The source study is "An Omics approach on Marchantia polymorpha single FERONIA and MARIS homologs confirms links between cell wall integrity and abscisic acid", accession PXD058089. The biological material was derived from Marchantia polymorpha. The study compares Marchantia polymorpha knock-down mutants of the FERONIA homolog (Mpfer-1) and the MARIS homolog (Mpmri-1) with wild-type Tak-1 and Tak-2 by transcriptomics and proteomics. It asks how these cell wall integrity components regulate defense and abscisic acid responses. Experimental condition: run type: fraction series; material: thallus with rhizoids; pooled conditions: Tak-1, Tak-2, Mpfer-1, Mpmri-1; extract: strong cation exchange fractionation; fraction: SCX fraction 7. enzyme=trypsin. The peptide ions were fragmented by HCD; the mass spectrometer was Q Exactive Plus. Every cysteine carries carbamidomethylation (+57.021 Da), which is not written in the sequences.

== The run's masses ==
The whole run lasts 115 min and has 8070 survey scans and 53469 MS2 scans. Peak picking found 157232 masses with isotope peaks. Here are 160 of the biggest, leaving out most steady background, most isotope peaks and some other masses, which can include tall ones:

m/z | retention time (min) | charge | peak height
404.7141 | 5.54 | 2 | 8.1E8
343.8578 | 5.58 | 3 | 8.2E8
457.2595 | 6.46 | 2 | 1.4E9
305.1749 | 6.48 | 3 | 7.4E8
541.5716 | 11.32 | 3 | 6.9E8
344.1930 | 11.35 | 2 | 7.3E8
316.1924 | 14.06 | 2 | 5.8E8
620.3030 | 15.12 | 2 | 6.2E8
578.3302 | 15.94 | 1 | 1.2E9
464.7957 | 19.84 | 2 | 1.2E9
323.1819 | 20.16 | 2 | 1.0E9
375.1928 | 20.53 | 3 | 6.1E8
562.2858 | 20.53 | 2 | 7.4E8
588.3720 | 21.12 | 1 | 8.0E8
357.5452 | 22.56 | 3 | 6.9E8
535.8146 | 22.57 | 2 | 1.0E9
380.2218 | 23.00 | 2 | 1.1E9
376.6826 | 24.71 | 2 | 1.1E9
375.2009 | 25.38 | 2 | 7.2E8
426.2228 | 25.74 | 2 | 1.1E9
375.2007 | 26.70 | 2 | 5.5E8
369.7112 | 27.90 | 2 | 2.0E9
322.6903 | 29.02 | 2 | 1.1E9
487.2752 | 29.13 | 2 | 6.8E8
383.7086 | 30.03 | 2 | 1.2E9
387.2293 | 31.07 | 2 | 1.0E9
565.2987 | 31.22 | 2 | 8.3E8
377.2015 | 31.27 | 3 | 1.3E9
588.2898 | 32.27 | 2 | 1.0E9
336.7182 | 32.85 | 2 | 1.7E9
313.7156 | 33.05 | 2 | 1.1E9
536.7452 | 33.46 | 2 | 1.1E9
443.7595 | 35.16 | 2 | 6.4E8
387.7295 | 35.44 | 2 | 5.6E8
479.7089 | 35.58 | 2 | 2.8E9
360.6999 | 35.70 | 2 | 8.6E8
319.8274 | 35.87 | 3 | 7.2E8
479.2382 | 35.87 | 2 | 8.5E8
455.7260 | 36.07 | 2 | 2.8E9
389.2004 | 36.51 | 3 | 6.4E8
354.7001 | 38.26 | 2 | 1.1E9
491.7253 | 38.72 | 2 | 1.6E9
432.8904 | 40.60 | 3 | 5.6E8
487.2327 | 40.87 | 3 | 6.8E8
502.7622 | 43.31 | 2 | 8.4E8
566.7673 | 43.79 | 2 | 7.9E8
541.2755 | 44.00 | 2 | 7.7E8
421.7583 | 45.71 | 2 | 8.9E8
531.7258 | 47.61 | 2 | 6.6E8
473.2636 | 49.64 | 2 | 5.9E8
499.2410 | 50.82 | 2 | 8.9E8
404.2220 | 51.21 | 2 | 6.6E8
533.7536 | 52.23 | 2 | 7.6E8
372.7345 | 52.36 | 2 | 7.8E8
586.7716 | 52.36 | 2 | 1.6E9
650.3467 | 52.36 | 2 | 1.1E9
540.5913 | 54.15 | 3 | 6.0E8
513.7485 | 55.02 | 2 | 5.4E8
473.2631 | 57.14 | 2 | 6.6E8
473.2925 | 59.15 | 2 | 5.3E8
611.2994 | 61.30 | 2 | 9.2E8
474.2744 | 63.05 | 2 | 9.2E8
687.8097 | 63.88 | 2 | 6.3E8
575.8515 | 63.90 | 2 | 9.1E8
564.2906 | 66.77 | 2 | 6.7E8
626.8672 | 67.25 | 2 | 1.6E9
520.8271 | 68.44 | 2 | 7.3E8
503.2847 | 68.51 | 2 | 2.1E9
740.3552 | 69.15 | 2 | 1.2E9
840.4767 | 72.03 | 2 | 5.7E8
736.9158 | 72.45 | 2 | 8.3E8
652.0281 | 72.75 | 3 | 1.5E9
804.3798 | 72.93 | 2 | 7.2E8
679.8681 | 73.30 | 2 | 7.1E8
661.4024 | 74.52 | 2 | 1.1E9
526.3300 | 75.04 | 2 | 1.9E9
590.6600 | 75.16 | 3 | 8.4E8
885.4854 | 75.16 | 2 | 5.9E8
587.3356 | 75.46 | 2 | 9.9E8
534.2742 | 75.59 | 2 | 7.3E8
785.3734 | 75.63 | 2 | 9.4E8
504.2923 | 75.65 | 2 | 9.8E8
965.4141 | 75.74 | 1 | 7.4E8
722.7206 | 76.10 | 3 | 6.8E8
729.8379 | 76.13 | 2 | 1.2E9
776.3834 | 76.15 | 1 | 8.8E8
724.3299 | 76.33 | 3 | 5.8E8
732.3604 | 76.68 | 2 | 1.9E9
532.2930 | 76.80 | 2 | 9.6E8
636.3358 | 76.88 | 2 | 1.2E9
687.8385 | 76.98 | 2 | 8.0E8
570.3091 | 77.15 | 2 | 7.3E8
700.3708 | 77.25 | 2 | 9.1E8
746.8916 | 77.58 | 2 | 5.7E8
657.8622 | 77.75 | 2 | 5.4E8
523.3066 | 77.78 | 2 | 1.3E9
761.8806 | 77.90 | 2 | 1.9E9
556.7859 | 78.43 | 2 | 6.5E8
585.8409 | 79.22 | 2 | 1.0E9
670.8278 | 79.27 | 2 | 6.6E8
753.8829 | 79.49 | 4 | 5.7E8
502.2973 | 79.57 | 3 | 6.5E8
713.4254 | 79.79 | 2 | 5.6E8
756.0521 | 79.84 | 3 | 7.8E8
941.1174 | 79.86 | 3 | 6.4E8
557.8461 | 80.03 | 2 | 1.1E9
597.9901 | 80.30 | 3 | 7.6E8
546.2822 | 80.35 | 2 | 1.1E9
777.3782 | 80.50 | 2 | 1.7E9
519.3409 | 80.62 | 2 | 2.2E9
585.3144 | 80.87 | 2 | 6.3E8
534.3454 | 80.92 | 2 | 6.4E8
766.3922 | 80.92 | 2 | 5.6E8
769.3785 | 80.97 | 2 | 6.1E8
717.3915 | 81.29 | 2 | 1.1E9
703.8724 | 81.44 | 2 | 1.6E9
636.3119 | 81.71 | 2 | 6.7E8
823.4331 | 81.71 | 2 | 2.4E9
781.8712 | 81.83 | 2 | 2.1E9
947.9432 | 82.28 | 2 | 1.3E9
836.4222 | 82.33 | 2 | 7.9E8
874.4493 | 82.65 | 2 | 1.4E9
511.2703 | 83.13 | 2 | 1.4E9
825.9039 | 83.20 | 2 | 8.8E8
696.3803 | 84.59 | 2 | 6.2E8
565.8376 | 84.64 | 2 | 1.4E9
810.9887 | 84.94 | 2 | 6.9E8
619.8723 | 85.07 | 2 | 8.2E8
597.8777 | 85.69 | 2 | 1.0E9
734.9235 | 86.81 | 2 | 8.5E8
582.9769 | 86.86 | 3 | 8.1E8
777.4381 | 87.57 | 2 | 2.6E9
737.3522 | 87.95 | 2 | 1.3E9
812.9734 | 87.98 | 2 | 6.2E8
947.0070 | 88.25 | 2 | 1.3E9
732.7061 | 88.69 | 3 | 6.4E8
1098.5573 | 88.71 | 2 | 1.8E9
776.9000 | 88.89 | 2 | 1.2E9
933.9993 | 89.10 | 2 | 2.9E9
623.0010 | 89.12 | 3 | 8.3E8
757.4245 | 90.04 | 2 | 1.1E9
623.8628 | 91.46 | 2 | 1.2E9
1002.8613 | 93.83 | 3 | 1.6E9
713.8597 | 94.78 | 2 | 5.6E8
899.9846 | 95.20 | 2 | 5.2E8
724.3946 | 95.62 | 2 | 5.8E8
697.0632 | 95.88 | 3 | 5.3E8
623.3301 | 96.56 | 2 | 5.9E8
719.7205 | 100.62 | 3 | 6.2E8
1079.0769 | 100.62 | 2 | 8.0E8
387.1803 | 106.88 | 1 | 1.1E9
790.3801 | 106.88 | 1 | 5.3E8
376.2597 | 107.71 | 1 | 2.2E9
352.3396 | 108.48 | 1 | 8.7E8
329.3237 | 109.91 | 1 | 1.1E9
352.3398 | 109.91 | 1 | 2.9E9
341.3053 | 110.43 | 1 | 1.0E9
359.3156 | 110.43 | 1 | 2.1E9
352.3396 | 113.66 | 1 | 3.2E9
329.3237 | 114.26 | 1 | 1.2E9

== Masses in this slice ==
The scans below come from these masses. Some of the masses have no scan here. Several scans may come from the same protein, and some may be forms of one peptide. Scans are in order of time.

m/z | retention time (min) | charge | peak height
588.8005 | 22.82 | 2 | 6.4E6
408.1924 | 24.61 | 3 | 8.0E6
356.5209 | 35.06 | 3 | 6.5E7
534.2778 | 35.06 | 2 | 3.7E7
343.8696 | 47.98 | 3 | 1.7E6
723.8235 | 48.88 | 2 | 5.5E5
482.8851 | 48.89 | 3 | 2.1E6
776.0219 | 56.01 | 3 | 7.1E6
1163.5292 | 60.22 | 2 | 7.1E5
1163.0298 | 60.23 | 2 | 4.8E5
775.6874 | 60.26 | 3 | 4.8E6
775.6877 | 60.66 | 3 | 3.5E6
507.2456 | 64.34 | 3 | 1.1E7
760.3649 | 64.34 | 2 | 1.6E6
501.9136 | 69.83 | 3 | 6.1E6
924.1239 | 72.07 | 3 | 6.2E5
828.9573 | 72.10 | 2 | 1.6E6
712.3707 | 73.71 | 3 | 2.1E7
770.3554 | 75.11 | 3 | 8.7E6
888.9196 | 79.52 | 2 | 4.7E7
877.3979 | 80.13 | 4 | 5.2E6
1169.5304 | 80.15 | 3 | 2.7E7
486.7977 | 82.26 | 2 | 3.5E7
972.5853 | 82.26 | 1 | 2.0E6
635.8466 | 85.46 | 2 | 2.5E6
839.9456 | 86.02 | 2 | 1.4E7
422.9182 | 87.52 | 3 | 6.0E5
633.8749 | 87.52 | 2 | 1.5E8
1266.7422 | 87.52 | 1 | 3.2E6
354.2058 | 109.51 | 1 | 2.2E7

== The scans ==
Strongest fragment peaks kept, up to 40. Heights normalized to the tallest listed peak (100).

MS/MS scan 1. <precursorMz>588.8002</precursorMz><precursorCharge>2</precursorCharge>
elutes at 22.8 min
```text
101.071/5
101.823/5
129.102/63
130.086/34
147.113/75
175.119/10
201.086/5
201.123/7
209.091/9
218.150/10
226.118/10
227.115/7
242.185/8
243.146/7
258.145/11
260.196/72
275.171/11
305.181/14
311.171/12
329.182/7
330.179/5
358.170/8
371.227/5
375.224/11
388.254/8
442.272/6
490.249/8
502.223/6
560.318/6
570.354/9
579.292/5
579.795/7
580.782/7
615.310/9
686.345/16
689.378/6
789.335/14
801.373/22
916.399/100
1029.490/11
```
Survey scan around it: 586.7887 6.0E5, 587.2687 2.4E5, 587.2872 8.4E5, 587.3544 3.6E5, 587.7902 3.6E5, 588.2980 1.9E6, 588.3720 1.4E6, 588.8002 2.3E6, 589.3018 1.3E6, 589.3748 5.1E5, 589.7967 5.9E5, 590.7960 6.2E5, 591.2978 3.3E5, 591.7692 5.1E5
Peak assignments: 147.113 [y1] | 260.196 [y2] | 388.254 [y3] | 789.335 [b7] | 129.102 [y1-H2O] | 130.086 [y1-NH3] | 242.185 [y2-H2O] | 371.227 [y3-NH3] | 615.310 [y5-NH3] | 227.115 [b2-NH3] | 579.795 [parent-H2O^2] | 101.071 [immonium Q]
Sequences that fit:
  SRSDVEDQLK (confidence 75%)
Source protein: SET domain-containing protein (AXG93_4620s2340, A0A176VX75), if the peptide is right

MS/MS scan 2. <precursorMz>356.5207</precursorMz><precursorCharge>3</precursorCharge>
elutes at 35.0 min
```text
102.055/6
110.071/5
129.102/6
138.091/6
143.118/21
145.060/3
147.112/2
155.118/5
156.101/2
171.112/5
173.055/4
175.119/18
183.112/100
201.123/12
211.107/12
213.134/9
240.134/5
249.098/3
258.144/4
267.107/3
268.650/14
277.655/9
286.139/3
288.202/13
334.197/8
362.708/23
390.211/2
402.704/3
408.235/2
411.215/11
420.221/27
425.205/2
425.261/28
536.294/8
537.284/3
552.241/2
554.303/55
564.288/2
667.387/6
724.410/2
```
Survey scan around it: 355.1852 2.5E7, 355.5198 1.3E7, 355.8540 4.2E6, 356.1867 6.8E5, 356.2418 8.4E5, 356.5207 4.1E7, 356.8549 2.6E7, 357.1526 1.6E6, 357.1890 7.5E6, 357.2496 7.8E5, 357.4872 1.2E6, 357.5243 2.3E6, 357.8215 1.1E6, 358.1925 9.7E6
Peak assignments: 175.119 [y1] | 288.202 [y2] | 425.261 [y3] | 213.134 [y3^2] | 554.303 [y4] | 277.655 [y4^2] | 667.387 [y5] | 334.197 [y5^2] | 724.410 [y6] | 362.708 [y6^2] | 420.221 [y7^2] | 408.235 [y3-NH3] | 536.294 [y4-H2O] | 268.650 [y4-H2O^2] | 411.215 [y7-H2O^2] | 211.107 [b2-H2O] | 102.055 [a1] | 201.123 [a2] | 143.118 [internal GI-CO] | 145.060 [internal DG-CO] | 171.112 [internal GI] | 173.055 [internal DG] | 249.098 [internal EH-H2O] | 267.107 [internal EH] | 286.139 [internal DGI] | 110.071 [immonium H]
Sequences that fit:
  EVDGIEHIR (confidence 99%)
Source protein: Tyrosine specific protein phosphatases domain-containing protein (Mp_1g21210, A0AAF6ASK5)

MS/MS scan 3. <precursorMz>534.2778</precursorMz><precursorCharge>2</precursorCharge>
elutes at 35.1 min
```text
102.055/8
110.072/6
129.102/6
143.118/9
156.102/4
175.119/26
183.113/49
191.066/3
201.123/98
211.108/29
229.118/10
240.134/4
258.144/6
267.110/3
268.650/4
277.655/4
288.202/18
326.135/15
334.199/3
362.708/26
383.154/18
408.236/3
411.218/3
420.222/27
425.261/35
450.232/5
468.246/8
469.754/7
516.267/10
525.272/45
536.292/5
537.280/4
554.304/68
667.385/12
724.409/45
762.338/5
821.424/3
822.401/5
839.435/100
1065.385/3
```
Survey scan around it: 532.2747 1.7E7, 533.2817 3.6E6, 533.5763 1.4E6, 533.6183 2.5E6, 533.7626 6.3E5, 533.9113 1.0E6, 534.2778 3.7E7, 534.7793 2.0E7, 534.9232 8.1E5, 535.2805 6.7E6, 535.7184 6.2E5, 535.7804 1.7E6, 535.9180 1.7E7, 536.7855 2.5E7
Same neutral mass as scan 2, in a different charge state and at about the same time. Recurring here: scan 2's y3, y4, y4^2, y5, y5^2, y6, y6^2 and y7^2.
Peak assignments: 175.119 [y1] | 288.202 [y2] | 425.261 [y3] | 554.304 [y4] | 277.655 [y4^2] | 667.385 [y5] | 334.199 [y5^2] | 724.409 [y6] | 362.708 [y6^2] | 839.435 [y7] | 420.222 [y7^2] | 469.754 [y8^2] | 229.118 [b2] | 408.236 [y3-NH3] | 536.292 [y4-H2O] | 537.280 [y4-NH3] | 268.650 [y4-H2O^2] | 821.424 [y7-H2O] | 411.218 [y7-H2O^2] | 211.108 [b2-H2O] | 326.135 [b3-H2O] | 383.154 [b4-H2O] | 762.338 [b7-H2O] | 102.055 [a1] | 201.123 [a2] | 525.272 [parent-H2O^2] | 267.110 [internal EH] | 110.072 [immonium H]
Sequences that fit:
  EVDGIEHIR (confidence 99%)
Source protein: Tyrosine specific protein phosphatases domain-containing protein (Mp_1g21210, A0AAF6ASK5)

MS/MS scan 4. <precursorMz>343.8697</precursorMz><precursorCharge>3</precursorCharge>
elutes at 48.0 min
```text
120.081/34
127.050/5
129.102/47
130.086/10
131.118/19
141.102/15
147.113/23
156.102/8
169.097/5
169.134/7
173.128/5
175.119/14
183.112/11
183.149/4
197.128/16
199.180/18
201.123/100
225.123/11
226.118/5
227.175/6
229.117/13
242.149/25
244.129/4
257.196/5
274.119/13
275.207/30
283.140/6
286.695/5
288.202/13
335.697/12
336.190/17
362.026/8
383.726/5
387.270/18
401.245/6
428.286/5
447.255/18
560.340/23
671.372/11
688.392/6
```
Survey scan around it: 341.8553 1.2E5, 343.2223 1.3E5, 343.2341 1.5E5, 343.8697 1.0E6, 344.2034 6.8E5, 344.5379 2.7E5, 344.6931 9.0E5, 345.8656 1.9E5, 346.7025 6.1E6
Peak assignments: 147.113 [y1] | 275.207 [y2] | 447.255 [y4] | 560.340 [y5] | 688.392 [y6] | 401.245 [y7^2] | 229.117 [b2] | 129.102 [y1-H2O] | 130.086 [y1-NH3] | 257.196 [y2-H2O] | 671.372 [y6-NH3] | 335.697 [y6-H2O^2] | 336.190 [y6-NH3^2] | 201.123 [a2] | 199.180 [internal LL-CO] | 227.175 [internal LL] | 242.149 [internal LQ] | 244.129 [internal DK]
Sequences that fit:
  DLLQIGDKK (confidence 98%)
Source protein: FHA domain-containing protein (AXG93_1630s1240, A0A176VQN9)

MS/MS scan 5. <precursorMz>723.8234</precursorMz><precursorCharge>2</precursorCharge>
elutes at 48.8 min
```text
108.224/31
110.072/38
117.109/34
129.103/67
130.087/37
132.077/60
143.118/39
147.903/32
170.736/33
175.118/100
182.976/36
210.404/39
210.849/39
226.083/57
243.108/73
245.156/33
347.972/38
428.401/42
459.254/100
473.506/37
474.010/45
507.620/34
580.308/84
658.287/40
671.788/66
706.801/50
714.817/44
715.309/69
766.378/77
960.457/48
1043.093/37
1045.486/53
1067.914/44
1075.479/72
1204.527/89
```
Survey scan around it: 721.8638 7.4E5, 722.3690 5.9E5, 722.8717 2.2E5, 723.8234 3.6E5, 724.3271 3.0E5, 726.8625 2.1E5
Peak assignments: 175.118 [y1] | 580.308 [y4] | 766.378 [y5] | 960.457 [y7] | 1075.479 [y8] | 1204.527 [y9] | 243.108 [b2] | 658.287 [y10-NH3^2] | 226.083 [b2-NH3] | 714.817 [parent-H2O^2] | 715.309 [parent-NH3^2] | 110.072 [immonium H]
Sequences that fit:
  NQEDGHWYLER (confidence 99%)
Source protein: Tyrosine specific protein phosphatases domain-containing protein (Mp_1g21210, A0AAF6ASK5)

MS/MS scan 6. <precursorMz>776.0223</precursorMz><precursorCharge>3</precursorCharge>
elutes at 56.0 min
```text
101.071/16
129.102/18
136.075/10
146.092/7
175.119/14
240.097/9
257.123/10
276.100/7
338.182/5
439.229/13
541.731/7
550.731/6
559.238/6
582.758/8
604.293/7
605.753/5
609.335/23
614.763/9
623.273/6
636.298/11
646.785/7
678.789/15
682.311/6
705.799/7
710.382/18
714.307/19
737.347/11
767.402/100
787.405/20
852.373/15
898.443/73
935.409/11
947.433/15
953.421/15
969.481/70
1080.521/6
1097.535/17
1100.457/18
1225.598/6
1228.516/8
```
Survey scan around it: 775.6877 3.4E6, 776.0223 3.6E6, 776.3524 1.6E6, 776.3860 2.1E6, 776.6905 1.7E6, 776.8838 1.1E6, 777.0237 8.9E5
Peak assignments: 175.119 [y1] | 338.182 [y2] | 439.229 [y3] | 609.335 [y5] | 710.382 [y6] | 767.402 [y7] | 898.443 [y8] | 969.481 [y9] | 1097.535 [y10] | 1225.598 [y11] | 636.298 [b5] | 737.347 [b6] | 852.373 [b7] | 953.421 [b8] | 1100.457 [b9] | 550.731 [b9^2] | 1228.516 [b10] | 614.763 [b10^2] | 678.789 [b11^2] | 714.307 [b12^2] | 1080.521 [y10-NH3] | 604.293 [y11-H2O^2] | 935.409 [b8-H2O] | 541.731 [b9-H2O^2] | 605.753 [b10-H2O^2] | 705.799 [b12-NH3^2] | 257.123 [internal QQ] | 276.100 [internal M(ox)Q] | 101.071 [immonium Q] | 136.075 [immonium Y]
Sequences that fit:
  KTENYTDTM(ox)QQAMGTGLTYR at M+1 (confidence 99%)
Source protein: Tyrosine specific protein phosphatases domain-containing protein (Mp_1g21210, A0AAF6ASK5)

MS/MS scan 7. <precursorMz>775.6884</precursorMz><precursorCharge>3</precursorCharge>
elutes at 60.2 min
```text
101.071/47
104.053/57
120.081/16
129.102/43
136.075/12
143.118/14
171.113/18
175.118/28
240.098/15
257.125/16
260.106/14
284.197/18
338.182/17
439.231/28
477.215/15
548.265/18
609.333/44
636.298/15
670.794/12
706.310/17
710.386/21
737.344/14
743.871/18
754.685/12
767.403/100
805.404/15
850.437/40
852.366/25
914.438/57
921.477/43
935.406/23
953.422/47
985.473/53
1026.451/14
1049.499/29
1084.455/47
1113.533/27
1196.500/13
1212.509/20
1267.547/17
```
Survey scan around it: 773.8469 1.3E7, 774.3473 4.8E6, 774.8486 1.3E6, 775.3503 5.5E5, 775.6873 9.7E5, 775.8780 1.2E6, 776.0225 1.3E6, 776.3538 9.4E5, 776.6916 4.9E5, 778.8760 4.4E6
Peak assignments: 175.118 [y1] | 338.182 [y2] | 439.231 [y3] | 609.333 [y5] | 710.386 [y6] | 767.403 [y7] | 914.438 [y8] | 985.473 [y9] | 1113.533 [y10] | 636.298 [b5] | 737.344 [b6] | 852.366 [b7] | 953.422 [b8] | 477.215 [b8^2] | 1084.455 [b9] | 1212.509 [b10] | 670.794 [b11^2] | 706.310 [b12^2] | 850.437 [y8-CH4SO] | 921.477 [y9-CH4SO] | 548.265 [y10-H2O^2] | 935.406 [b8-H2O] | 143.118 [internal GL-CO] | 171.113 [internal GL] | 257.125 [internal QQ] | 260.106 [internal MQ] | 101.071 [immonium Q] | 104.053 [immonium M] | 136.075 [immonium Y]
Sequences that fit:
  KTENYTDTMQQAM(ox)GTGLTYR (confidence 99%)
Source protein: Tyrosine specific protein phosphatases domain-containing protein (Mp_1g21210, A0AAF6ASK5)

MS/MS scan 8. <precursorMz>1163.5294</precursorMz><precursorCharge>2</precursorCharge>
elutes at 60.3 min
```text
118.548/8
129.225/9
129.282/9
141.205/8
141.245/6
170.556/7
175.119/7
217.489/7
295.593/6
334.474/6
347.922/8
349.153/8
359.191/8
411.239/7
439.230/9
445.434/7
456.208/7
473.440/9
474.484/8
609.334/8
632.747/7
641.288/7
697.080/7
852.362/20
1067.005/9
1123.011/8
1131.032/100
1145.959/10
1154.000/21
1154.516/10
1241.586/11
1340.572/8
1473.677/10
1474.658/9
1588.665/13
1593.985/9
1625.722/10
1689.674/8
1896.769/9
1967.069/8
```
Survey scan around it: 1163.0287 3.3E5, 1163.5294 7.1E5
Peak assignments: 175.119 [y1] | 439.230 [y3] | 609.334 [y5] | 1241.586 [y11] | 1473.677 [y13] | 359.191 [b3] | 852.362 [b7] | 1340.572 [b11] | 456.208 [b4-NH3] | 1131.032 [parent-CH4SO^2] | 1154.516 [parent-NH3^2]
Sequences that fit:
  KTENYTDTMQQAM(ox)GTGLTYR at M+1 (confidence 90%)
Source protein: Tyrosine specific protein phosphatases domain-containing protein (Mp_1g21210, A0AAF6ASK5)

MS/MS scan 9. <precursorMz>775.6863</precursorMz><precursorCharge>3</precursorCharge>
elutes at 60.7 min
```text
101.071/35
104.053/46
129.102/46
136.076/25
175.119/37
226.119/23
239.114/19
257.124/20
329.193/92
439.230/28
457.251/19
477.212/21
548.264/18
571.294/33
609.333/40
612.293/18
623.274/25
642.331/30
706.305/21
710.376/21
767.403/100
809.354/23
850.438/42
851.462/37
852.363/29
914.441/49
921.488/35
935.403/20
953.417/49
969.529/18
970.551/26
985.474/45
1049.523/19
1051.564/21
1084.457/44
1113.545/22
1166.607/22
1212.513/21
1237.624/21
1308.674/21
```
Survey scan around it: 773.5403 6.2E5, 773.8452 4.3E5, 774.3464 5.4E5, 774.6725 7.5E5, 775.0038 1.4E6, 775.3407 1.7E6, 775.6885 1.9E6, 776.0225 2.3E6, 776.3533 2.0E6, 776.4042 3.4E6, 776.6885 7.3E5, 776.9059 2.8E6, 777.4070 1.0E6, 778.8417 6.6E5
The same precursor as scan 7. Recurring here: scan 7's y1, y3, y5, y6, y7, y8, y9 and y10.
Peak assignments: 175.119 [y1] | 439.230 [y3] | 609.333 [y5] | 710.376 [y6] | 767.403 [y7] | 914.441 [y8] | 985.474 [y9] | 1113.545 [y10] | 852.363 [b7] | 953.417 [b8] | 477.212 [b8^2] | 1084.457 [b9] | 1212.513 [b10] | 706.305 [b12^2] | 850.438 [y8-CH4SO] | 548.264 [y10-H2O^2] | 612.293 [y11-H2O^2] | 935.403 [b8-H2O] | 257.124 [internal QQ] | 101.071 [immonium Q] | 104.053 [immonium M] | 136.076 [immonium Y]
Sequences that fit:
  KTENYTDTMQQAM(ox)GTGLTYR (confidence 99%)
Source protein: Tyrosine specific protein phosphatases domain-containing protein (Mp_1g21210, A0AAF6ASK5)

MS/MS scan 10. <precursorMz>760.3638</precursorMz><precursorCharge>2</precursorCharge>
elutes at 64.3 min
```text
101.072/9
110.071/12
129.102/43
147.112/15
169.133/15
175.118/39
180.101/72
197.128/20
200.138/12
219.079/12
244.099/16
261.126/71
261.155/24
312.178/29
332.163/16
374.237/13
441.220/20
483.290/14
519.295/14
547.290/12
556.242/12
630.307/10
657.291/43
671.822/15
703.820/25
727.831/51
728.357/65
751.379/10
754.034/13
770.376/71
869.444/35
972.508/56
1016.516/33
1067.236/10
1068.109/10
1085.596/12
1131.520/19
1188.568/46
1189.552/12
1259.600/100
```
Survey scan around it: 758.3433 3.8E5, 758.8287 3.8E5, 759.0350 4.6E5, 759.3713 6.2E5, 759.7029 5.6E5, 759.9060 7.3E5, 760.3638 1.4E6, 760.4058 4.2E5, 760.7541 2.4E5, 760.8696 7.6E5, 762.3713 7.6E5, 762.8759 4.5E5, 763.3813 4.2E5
Peak assignments: 175.118 [y1] | 312.178 [y2] | 441.220 [y3] | 556.242 [y4] | 657.291 [y5] | 770.376 [y6] | 869.444 [y7] | 1016.516 [y8] | 1188.568 [y10] | 1259.600 [y11] | 630.307 [y11^2] | 703.820 [y12^2] | 261.126 [b2] | 332.163 [b3] | 671.822 [y12-CH4SO^2] | 197.128 [b2-CH4SO] | 219.079 [internal M(ox)A] | 110.071 [immonium H]
Sequences that fit:
  IM(ox)AGDFVLTDEHR (confidence 99%)
Source protein: Tyrosine specific protein phosphatases domain-containing protein (Mp_1g21210, A0AAF6ASK5)
Likely also present: KASM(ox)IPLQMELGGK (2+), giving 147.112 [y1] | 200.138 [b2] | 261.155 [y3] | 374.237 [y4] | 547.290 [b5] | 1085.596 [y10]

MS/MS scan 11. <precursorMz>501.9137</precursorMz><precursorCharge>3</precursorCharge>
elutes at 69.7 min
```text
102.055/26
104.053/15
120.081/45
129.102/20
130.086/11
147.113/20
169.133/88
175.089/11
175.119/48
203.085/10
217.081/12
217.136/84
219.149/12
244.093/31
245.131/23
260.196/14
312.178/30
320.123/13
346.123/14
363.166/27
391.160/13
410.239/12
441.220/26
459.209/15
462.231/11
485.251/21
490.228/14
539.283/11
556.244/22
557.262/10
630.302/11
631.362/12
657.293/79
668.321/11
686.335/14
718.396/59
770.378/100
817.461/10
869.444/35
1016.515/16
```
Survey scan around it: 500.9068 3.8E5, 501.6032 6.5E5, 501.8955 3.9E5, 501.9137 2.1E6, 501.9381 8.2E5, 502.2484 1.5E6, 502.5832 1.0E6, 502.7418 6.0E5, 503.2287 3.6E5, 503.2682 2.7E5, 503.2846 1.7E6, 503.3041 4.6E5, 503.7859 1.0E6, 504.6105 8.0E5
Compared with scan 10, this peptide measures about 15.99 Da lighter. Recurring here: scan 10's y2, y3, y4, y5, y6, y7, y8 and y11^2. Shifted by that mass: that scan's b2 to 245.131.
Peak assignments: 175.119 [y1] | 312.178 [y2] | 441.220 [y3] | 556.244 [y4] | 657.293 [y5] | 770.378 [y6] | 869.444 [y7] | 1016.515 [y8] | 630.302 [y11^2] | 245.131 [b2] | 557.262 [y9-H2O^2] | 217.136 [a2] | 175.089 [internal MA-CO] | 203.085 [internal MA] | 217.081 [internal TD] | 244.093 [internal AGD] | 320.123 [internal GDF] | 346.123 [internal TDE] | 391.160 [internal AGDF] | 459.209 [internal LTDE] | 102.055 [immonium E] | 104.053 [immonium M] | 120.081 [immonium F]
Sequences that fit:
  IMAGDFVLTDEHR (confidence 99%)
Source protein: Tyrosine specific protein phosphatases domain-containing protein (Mp_1g21210, A0AAF6ASK5)

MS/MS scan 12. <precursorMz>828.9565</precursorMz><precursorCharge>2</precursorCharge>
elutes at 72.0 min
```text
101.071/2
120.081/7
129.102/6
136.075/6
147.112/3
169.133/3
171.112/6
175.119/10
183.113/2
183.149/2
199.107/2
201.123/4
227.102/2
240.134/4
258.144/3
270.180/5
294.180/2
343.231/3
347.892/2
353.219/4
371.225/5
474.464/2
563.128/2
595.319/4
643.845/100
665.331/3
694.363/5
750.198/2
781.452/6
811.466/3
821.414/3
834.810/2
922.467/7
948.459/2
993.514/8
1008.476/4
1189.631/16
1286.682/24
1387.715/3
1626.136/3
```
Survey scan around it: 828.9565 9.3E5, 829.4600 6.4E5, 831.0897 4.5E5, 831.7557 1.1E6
Peak assignments: 175.119 [y1] | 665.331 [y5] | 821.414 [y7] | 922.467 [y8] | 993.514 [y9] | 1189.631 [y11] | 595.319 [y11^2] | 1286.682 [y12] | 643.845 [y12^2] | 1387.715 [y13] | 694.363 [y13^2] | 171.112 [b2] | 270.180 [b3] | 371.225 [b4] | 353.219 [b4-H2O] | 343.231 [a4] | 183.113 [internal VT-H2O] | 199.107 [internal TP] | 201.123 [internal VT] | 240.134 [internal GVT-H2O] | 258.144 [internal GVT] | 294.180 [internal PPV] | 101.071 [immonium Q] | 136.075 [immonium Y]
Sequences that fit:
  LGVTPPVATGVAQQYR (confidence 99%)
Source protein: Galactose oxidase-like Early set domain-containing protein (AXG93_4875s1460, A0A176WQ48)

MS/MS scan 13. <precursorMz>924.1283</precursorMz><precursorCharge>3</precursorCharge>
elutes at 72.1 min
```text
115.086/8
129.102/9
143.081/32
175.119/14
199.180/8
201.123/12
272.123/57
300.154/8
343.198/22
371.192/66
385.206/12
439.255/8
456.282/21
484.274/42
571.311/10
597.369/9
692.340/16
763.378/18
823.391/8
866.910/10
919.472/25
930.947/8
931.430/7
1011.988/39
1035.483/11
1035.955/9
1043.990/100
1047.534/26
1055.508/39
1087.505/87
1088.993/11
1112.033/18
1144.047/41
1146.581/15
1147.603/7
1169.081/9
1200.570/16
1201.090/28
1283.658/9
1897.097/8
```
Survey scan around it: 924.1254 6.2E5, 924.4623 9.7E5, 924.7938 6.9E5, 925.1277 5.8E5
Peak assignments: 175.119 [y1] | 692.340 [y6] | 763.378 [y7] | 919.472 [y9] | 1047.534 [y10] | 1146.581 [y11] | 1283.658 [y12] | 823.391 [y15^2] | 866.910 [y16^2] | 930.947 [y17^2] | 1043.990 [y19^2] | 1087.505 [y20^2] | 1144.047 [y21^2] | 1200.570 [y22^2] | 143.081 [b2] | 272.123 [b3] | 371.192 [b4] | 484.274 [b5] | 597.369 [b6] | 1011.988 [y19-CH4SO^2] | 1035.483 [y19-NH3^2] | 1055.508 [y20-CH4SO^2] | 115.086 [a2] | 343.198 [a4] | 456.282 [a5] | 201.123 [internal LS] | 300.154 [internal AEV]
Sequences that fit:
  AAEVILSPEQSM(ox)SQHVQGVAGFQNAR (confidence 99%)
Source protein: SET domain-containing protein (AXG93_4620s2340, A0A176VX75)

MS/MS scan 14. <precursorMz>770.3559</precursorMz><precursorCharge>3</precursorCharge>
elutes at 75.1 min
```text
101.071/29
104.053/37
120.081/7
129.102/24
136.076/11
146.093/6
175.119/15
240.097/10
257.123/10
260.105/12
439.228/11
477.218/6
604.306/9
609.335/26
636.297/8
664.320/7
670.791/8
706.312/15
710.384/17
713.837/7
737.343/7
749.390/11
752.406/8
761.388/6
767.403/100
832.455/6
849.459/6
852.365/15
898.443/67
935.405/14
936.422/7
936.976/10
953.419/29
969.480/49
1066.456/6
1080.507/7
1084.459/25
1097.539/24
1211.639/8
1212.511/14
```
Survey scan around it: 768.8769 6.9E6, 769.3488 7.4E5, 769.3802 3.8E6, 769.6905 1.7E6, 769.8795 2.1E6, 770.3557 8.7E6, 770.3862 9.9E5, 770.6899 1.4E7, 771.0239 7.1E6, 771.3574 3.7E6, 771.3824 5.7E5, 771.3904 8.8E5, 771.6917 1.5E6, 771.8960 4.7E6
Against scan 9, this peptide measures about 15.99 Da lighter. The peaks in common include scan 9's b9, b10, b12^2, y1, y3, y5, y6 and y7. Moved by the same mass: scan 9's y8 to 898.443, y9 to 969.480, y10 to 1097.539.
Peak assignments: 175.119 [y1] | 439.228 [y3] | 609.335 [y5] | 710.384 [y6] | 767.403 [y7] | 898.443 [y8] | 969.480 [y9] | 1097.539 [y10] | 636.297 [b5] | 737.343 [b6] | 852.365 [b7] | 953.419 [b8] | 477.218 [b8^2] | 1084.459 [b9] | 1212.511 [b10] | 670.791 [b11^2] | 706.312 [b12^2] | 749.390 [y7-H2O] | 1080.507 [y10-NH3] | 935.405 [b8-H2O] | 1066.456 [b9-H2O] | 257.123 [internal QQ] | 260.105 [internal MQ] | 101.071 [immonium Q] | 104.053 [immonium M] | 136.076 [immonium Y]
Sequences that fit:
  KTENYTDTMQQAMGTGLTYR (confidence 99%)
Source protein: Tyrosine specific protein phosphatases domain-containing protein (Mp_1g21210, A0AAF6ASK5)

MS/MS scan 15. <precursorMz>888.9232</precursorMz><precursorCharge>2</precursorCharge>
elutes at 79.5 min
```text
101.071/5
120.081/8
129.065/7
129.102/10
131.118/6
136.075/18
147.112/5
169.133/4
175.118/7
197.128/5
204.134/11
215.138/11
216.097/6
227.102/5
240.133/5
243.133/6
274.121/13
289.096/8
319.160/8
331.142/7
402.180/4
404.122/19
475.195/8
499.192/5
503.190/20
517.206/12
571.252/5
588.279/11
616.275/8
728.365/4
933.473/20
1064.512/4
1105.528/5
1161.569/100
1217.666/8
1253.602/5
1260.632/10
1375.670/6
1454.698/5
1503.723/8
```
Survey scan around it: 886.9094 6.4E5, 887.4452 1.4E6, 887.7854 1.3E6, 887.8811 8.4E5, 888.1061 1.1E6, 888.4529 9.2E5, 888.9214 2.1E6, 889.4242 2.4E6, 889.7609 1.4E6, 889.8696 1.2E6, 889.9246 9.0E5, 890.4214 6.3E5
Peak assignments: 175.118 [y1] | 933.473 [y8] | 1064.512 [y9] | 1161.569 [y10] | 1260.632 [y11] | 1375.670 [y12] | 1503.723 [y14] | 274.121 [b2] | 331.142 [b3] | 402.180 [b4] | 517.206 [b5] | 616.275 [b6] | 499.192 [b5-H2O] | 588.279 [a6] | 101.071 [internal GA-CO] | 129.065 [internal GA] | 169.133 [internal VP-CO] | 197.128 [internal VP] | 215.138 [internal LE-CO] | 243.133 [internal LE] | 289.096 [internal CGA] | 404.122 [internal CGAD] | 136.075 [immonium Y]
Sequences that fit:
  ICGADVPMPYAANLER (confidence 99%)
Source protein: Pyruvate dehydrogenase E1 component subunit beta (AXG93_2528s1540, A0A176WNQ3)

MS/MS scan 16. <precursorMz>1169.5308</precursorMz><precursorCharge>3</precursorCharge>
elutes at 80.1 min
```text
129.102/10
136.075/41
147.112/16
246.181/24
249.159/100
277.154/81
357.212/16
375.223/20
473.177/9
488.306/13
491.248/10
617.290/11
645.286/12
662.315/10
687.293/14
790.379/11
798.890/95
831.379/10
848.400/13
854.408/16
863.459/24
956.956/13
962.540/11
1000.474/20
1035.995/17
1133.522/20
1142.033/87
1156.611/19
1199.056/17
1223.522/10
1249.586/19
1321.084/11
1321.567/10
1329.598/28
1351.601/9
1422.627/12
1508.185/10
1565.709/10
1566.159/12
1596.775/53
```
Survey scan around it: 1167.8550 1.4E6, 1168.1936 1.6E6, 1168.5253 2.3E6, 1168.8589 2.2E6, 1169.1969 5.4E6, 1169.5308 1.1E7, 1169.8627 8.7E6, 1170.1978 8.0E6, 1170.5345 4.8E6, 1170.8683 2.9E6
Peak assignments: 147.112 [y1] | 246.181 [y2] | 375.223 [y3] | 488.306 [y4] | 863.459 [y7] | 962.540 [y8] | 1156.611 [y10] | 1596.775 [y14] | 798.890 [y14^2] | 956.956 [y17^2] | 1000.474 [y18^2] | 1035.995 [y19^2] | 1142.033 [y21^2] | 1199.056 [y22^2] | 1249.586 [y23^2] | 1329.598 [y24^2] | 1422.627 [y25^2] | 277.154 [b2] | 491.248 [b4] | 662.315 [b6] | 848.400 [b7] | 1223.522 [b10] | 129.102 [y1-H2O] | 357.212 [y3-H2O] | 790.379 [y14-NH3^2] | 854.408 [y15-NH3^2] | 1133.522 [y21-NH3^2] | 1321.084 [y24-NH3^2] | 645.286 [b6-NH3] | 249.159 [a2] | 473.177 [internal DGNW] | 136.075 [immonium Y]
Sequences that fit:
  YIVDGNWCTNPDASSTQPNNDGHVNNFIEVK at M+1 (confidence 99%)
Source protein: Tyrosine specific protein phosphatases domain-containing protein (Mp_1g21210, A0AAF6ASK5)

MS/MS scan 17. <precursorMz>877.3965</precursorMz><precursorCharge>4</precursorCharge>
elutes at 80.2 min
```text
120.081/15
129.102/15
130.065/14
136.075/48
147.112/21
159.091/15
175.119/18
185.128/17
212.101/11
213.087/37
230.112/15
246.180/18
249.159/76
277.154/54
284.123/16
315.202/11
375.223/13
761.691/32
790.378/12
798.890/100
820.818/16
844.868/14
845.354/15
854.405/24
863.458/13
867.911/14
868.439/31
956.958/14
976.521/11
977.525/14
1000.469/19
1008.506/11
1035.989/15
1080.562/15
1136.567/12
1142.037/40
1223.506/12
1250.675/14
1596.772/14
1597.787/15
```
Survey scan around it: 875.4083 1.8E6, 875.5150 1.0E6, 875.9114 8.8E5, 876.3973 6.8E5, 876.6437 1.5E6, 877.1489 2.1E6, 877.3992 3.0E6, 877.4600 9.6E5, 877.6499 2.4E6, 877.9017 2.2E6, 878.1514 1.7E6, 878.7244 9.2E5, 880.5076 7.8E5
Peak assignments: 147.112 [y1] | 246.180 [y2] | 375.223 [y3] | 863.458 [y7] | 1596.772 [y14] | 798.890 [y14^2] | 956.958 [y17^2] | 1000.469 [y18^2] | 1035.989 [y19^2] | 1142.037 [y21^2] | 761.691 [y21^3] | 277.154 [b2] | 1223.506 [b10] | 129.102 [y1-H2O] | 790.378 [y14-NH3^2] | 854.405 [y15-NH3^2] | 249.159 [a2] | 212.101 [internal NP] | 213.087 [internal PD] | 230.112 [internal TQ] | 284.123 [internal PDA] | 120.081 [immonium F] | 136.075 [immonium Y] | 159.091 [immonium W] | 1597.787 [y14+i]
Sequences that fit:
  YIVDGNWCTNPDASSTQPNNDGHVNNFIEVK at M+1 (confidence 70%)
  YIVDGN(deam)WCTNPDASSTQPNNDGHVNNFIEVK (confidence 10%)
  YIVDGNWCTN(deam)PDASSTQPNNDGHVNNFIEVK (confidence 10%)
Deamidation and a 13C precursor both add about 1 Da.
Source protein: Tyrosine specific protein phosphatases domain-containing protein (Mp_1g21210, A0AAF6ASK5)

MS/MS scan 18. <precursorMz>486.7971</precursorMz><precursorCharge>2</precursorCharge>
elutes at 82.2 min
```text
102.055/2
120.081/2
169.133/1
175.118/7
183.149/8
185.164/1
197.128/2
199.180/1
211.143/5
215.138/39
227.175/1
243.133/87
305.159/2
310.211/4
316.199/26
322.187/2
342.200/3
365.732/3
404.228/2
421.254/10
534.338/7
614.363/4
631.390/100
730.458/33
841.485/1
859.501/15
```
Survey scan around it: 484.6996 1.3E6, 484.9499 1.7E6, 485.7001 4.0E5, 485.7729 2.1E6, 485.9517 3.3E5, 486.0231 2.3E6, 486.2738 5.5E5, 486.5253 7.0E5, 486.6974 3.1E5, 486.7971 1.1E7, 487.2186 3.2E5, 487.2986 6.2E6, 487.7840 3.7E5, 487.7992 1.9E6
Peak assignments: 175.118 [y1] | 322.187 [y2] | 421.254 [y3] | 534.338 [y4] | 631.390 [y5] | 316.199 [y5^2] | 730.458 [y6] | 365.732 [y6^2] | 859.501 [y7] | 243.133 [b2] | 342.200 [b3] | 305.159 [y2-NH3] | 404.228 [y3-NH3] | 614.363 [y5-NH3] | 841.485 [y7-H2O] | 215.138 [a2] | 169.133 [internal VP-CO] | 183.149 [internal PI-CO] | 197.128 [internal VP] | 211.143 [internal PI] | 310.211 [internal VPI] | 102.055 [immonium E] | 120.081 [immonium F]
Sequences that fit:
  IEVPIVFR (confidence 99%)
Source protein: Pyruvate dehydrogenase E1 component subunit beta (AXG93_2528s1540, A0A176WNQ3)

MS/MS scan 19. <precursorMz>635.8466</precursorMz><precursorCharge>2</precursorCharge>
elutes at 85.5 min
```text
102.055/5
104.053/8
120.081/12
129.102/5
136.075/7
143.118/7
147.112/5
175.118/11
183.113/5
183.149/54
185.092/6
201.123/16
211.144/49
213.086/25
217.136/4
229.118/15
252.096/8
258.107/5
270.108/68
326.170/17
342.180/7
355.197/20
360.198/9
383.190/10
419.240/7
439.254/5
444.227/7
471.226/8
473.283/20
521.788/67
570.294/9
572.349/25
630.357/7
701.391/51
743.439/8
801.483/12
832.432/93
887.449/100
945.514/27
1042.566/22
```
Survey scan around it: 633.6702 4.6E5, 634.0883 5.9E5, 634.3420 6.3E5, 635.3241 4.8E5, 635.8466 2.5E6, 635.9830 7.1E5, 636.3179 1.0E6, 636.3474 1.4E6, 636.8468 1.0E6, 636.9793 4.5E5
Peak assignments: 175.118 [y1] | 360.198 [y3] | 473.283 [y4] | 572.349 [y5] | 701.391 [y6] | 832.432 [y7] | 945.514 [y8] | 1042.566 [y9] | 521.788 [y9^2] | 229.118 [b2] | 326.170 [b3] | 439.254 [b4] | 570.294 [b5] | 201.123 [a2] | 183.149 [internal PL-CO] | 185.092 [internal DP-CO] | 211.144 [internal PL] | 213.086 [internal DP] | 471.226 [internal PLME] | 102.055 [immonium E] | 104.053 [immonium M]
Sequences that fit:
  LDPLMEVINAR (confidence 99%)
Source protein: Amidohydrolase-related domain-containing protein (Mp_3g24770, A0AAF6B4G5)

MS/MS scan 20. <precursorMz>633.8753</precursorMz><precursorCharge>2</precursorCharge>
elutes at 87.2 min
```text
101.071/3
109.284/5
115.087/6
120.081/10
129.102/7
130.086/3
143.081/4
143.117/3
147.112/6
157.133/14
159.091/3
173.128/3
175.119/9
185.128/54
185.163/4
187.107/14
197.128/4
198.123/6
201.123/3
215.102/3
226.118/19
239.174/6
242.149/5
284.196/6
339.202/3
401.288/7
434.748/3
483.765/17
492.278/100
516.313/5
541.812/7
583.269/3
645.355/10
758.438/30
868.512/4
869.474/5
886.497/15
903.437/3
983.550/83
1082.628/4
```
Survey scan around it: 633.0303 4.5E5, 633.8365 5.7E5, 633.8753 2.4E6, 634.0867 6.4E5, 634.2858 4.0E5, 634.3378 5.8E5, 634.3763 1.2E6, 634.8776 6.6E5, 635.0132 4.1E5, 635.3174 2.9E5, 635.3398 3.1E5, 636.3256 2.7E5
Peak assignments: 175.119 [y1] | 401.288 [y3] | 516.313 [y4] | 645.355 [y5] | 758.438 [y6] | 886.497 [y7] | 983.550 [y8] | 492.278 [y8^2] | 1082.628 [y9] | 541.812 [y9^2] | 185.128 [b2] | 284.196 [b3] | 869.474 [y7-NH3] | 434.748 [y7-H2O^2] | 483.765 [y8-NH3^2] | 157.133 [a2] | 197.128 [internal VP] | 198.123 [internal PQ-CO] | 226.118 [internal PQ] | 242.149 [internal QL] | 339.202 [internal PQL] | 583.269 [internal PQLED] | 101.071 [immonium Q]
Sequences that fit:
  LAVPQLEDIIR (confidence 99%)
Source protein: Pyruvate dehydrogenase E1 component subunit beta (AXG93_2528s1540, A0A176WNQ3)

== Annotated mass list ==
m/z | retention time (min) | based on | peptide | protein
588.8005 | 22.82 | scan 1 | SRSDVEDQLK (uncertain) | SET domain-containing protein (A0A176VX75), if the peptide is right
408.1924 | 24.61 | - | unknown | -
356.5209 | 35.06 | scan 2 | EVDGIEHIR | Tyrosine specific protein phosphatases domain-containing protein (A0AAF6ASK5)
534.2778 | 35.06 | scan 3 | EVDGIEHIR | Tyrosine specific protein phosphatases domain-containing protein (A0AAF6ASK5)
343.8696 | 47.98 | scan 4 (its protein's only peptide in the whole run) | DLLQIGDKK | FHA domain-containing protein (A0A176VQN9) (rests on one peptide)
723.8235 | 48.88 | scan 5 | NQEDGHWYLER | Tyrosine specific protein phosphatases domain-containing protein (A0AAF6ASK5)
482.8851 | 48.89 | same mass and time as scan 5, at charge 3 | NQEDGHWYLER | Tyrosine specific protein phosphatases domain-containing protein (A0AAF6ASK5)
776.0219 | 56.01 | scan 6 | KTENYTDTM(ox)QQAMGTGLTYR at M+1 | Tyrosine specific protein phosphatases domain-containing protein (A0AAF6ASK5)
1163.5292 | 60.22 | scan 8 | KTENYTDTMQQAM(ox)GTGLTYR at M+1 | Tyrosine specific protein phosphatases domain-containing protein (A0AAF6ASK5)
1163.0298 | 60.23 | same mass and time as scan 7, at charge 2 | KTENYTDTMQQAM(ox)GTGLTYR | Tyrosine specific protein phosphatases domain-containing protein (A0AAF6ASK5)
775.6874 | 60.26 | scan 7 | KTENYTDTMQQAM(ox)GTGLTYR | Tyrosine specific protein phosphatases domain-containing protein (A0AAF6ASK5)
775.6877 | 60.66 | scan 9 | KTENYTDTMQQAM(ox)GTGLTYR | Tyrosine specific protein phosphatases domain-containing protein (A0AAF6ASK5)
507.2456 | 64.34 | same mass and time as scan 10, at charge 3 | IM(ox)AGDFVLTDEHR | Tyrosine specific protein phosphatases domain-containing protein (A0AAF6ASK5)
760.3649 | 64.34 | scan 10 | IM(ox)AGDFVLTDEHR | Tyrosine specific protein phosphatases domain-containing protein (A0AAF6ASK5)
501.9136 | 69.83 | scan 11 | IMAGDFVLTDEHR | Tyrosine specific protein phosphatases domain-containing protein (A0AAF6ASK5)
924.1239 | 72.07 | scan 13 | AAEVILSPEQSM(ox)SQHVQGVAGFQNAR | SET domain-containing protein (A0A176VX75)
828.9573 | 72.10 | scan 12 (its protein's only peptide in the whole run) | LGVTPPVATGVAQQYR | Galactose oxidase-like Early set domain-containing protein (A0A176WQ48) (rests on one peptide)
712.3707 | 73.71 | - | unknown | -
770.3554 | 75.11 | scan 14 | KTENYTDTMQQAMGTGLTYR | Tyrosine specific protein phosphatases domain-containing protein (A0AAF6ASK5)
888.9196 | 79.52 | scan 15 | ICGADVPMPYAANLER | Pyruvate dehydrogenase E1 component subunit beta (A0A176WNQ3)
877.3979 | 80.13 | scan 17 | YIVDGNWCTNPDASSTQPNNDGHVNNFIEVK at M+1 (uncertain) | Tyrosine specific protein phosphatases domain-containing protein (A0AAF6ASK5)
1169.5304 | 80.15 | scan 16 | YIVDGNWCTNPDASSTQPNNDGHVNNFIEVK at M+1 | Tyrosine specific protein phosphatases domain-containing protein (A0AAF6ASK5)
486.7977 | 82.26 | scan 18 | IEVPIVFR | Pyruvate dehydrogenase E1 component subunit beta (A0A176WNQ3)
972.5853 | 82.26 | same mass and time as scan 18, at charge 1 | IEVPIVFR | Pyruvate dehydrogenase E1 component subunit beta (A0A176WNQ3)
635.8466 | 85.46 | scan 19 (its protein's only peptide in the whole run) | LDPLMEVINAR | Amidohydrolase-related domain-containing protein (A0AAF6B4G5) (rests on one peptide)
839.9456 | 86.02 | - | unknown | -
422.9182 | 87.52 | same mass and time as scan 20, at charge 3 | LAVPQLEDIIR | Pyruvate dehydrogenase E1 component subunit beta (A0A176WNQ3)
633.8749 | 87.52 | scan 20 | LAVPQLEDIIR | Pyruvate dehydrogenase E1 component subunit beta (A0A176WNQ3)
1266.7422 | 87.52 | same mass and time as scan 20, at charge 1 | LAVPQLEDIIR | Pyruvate dehydrogenase E1 component subunit beta (A0A176WNQ3)
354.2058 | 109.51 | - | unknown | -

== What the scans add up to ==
- Scans 2, 3, 5, 6, 7, 8, 9, 10, 11, 14, 16 and 17: 5 peptides of Tyrosine specific protein phosphatases domain-containing protein (Mp_1g21210, A0AAF6ASK5). These scans cover residues 83-102, 164-172, 298-308, 319-349 and 361-373 of its 385 residues.
- Scans 15, 18 and 20: 3 peptides of Pyruvate dehydrogenase E1 component subunit beta (AXG93_2528s1540, A0A176WNQ3). These scans cover residues 174-181 and 360-386 of its 402 residues.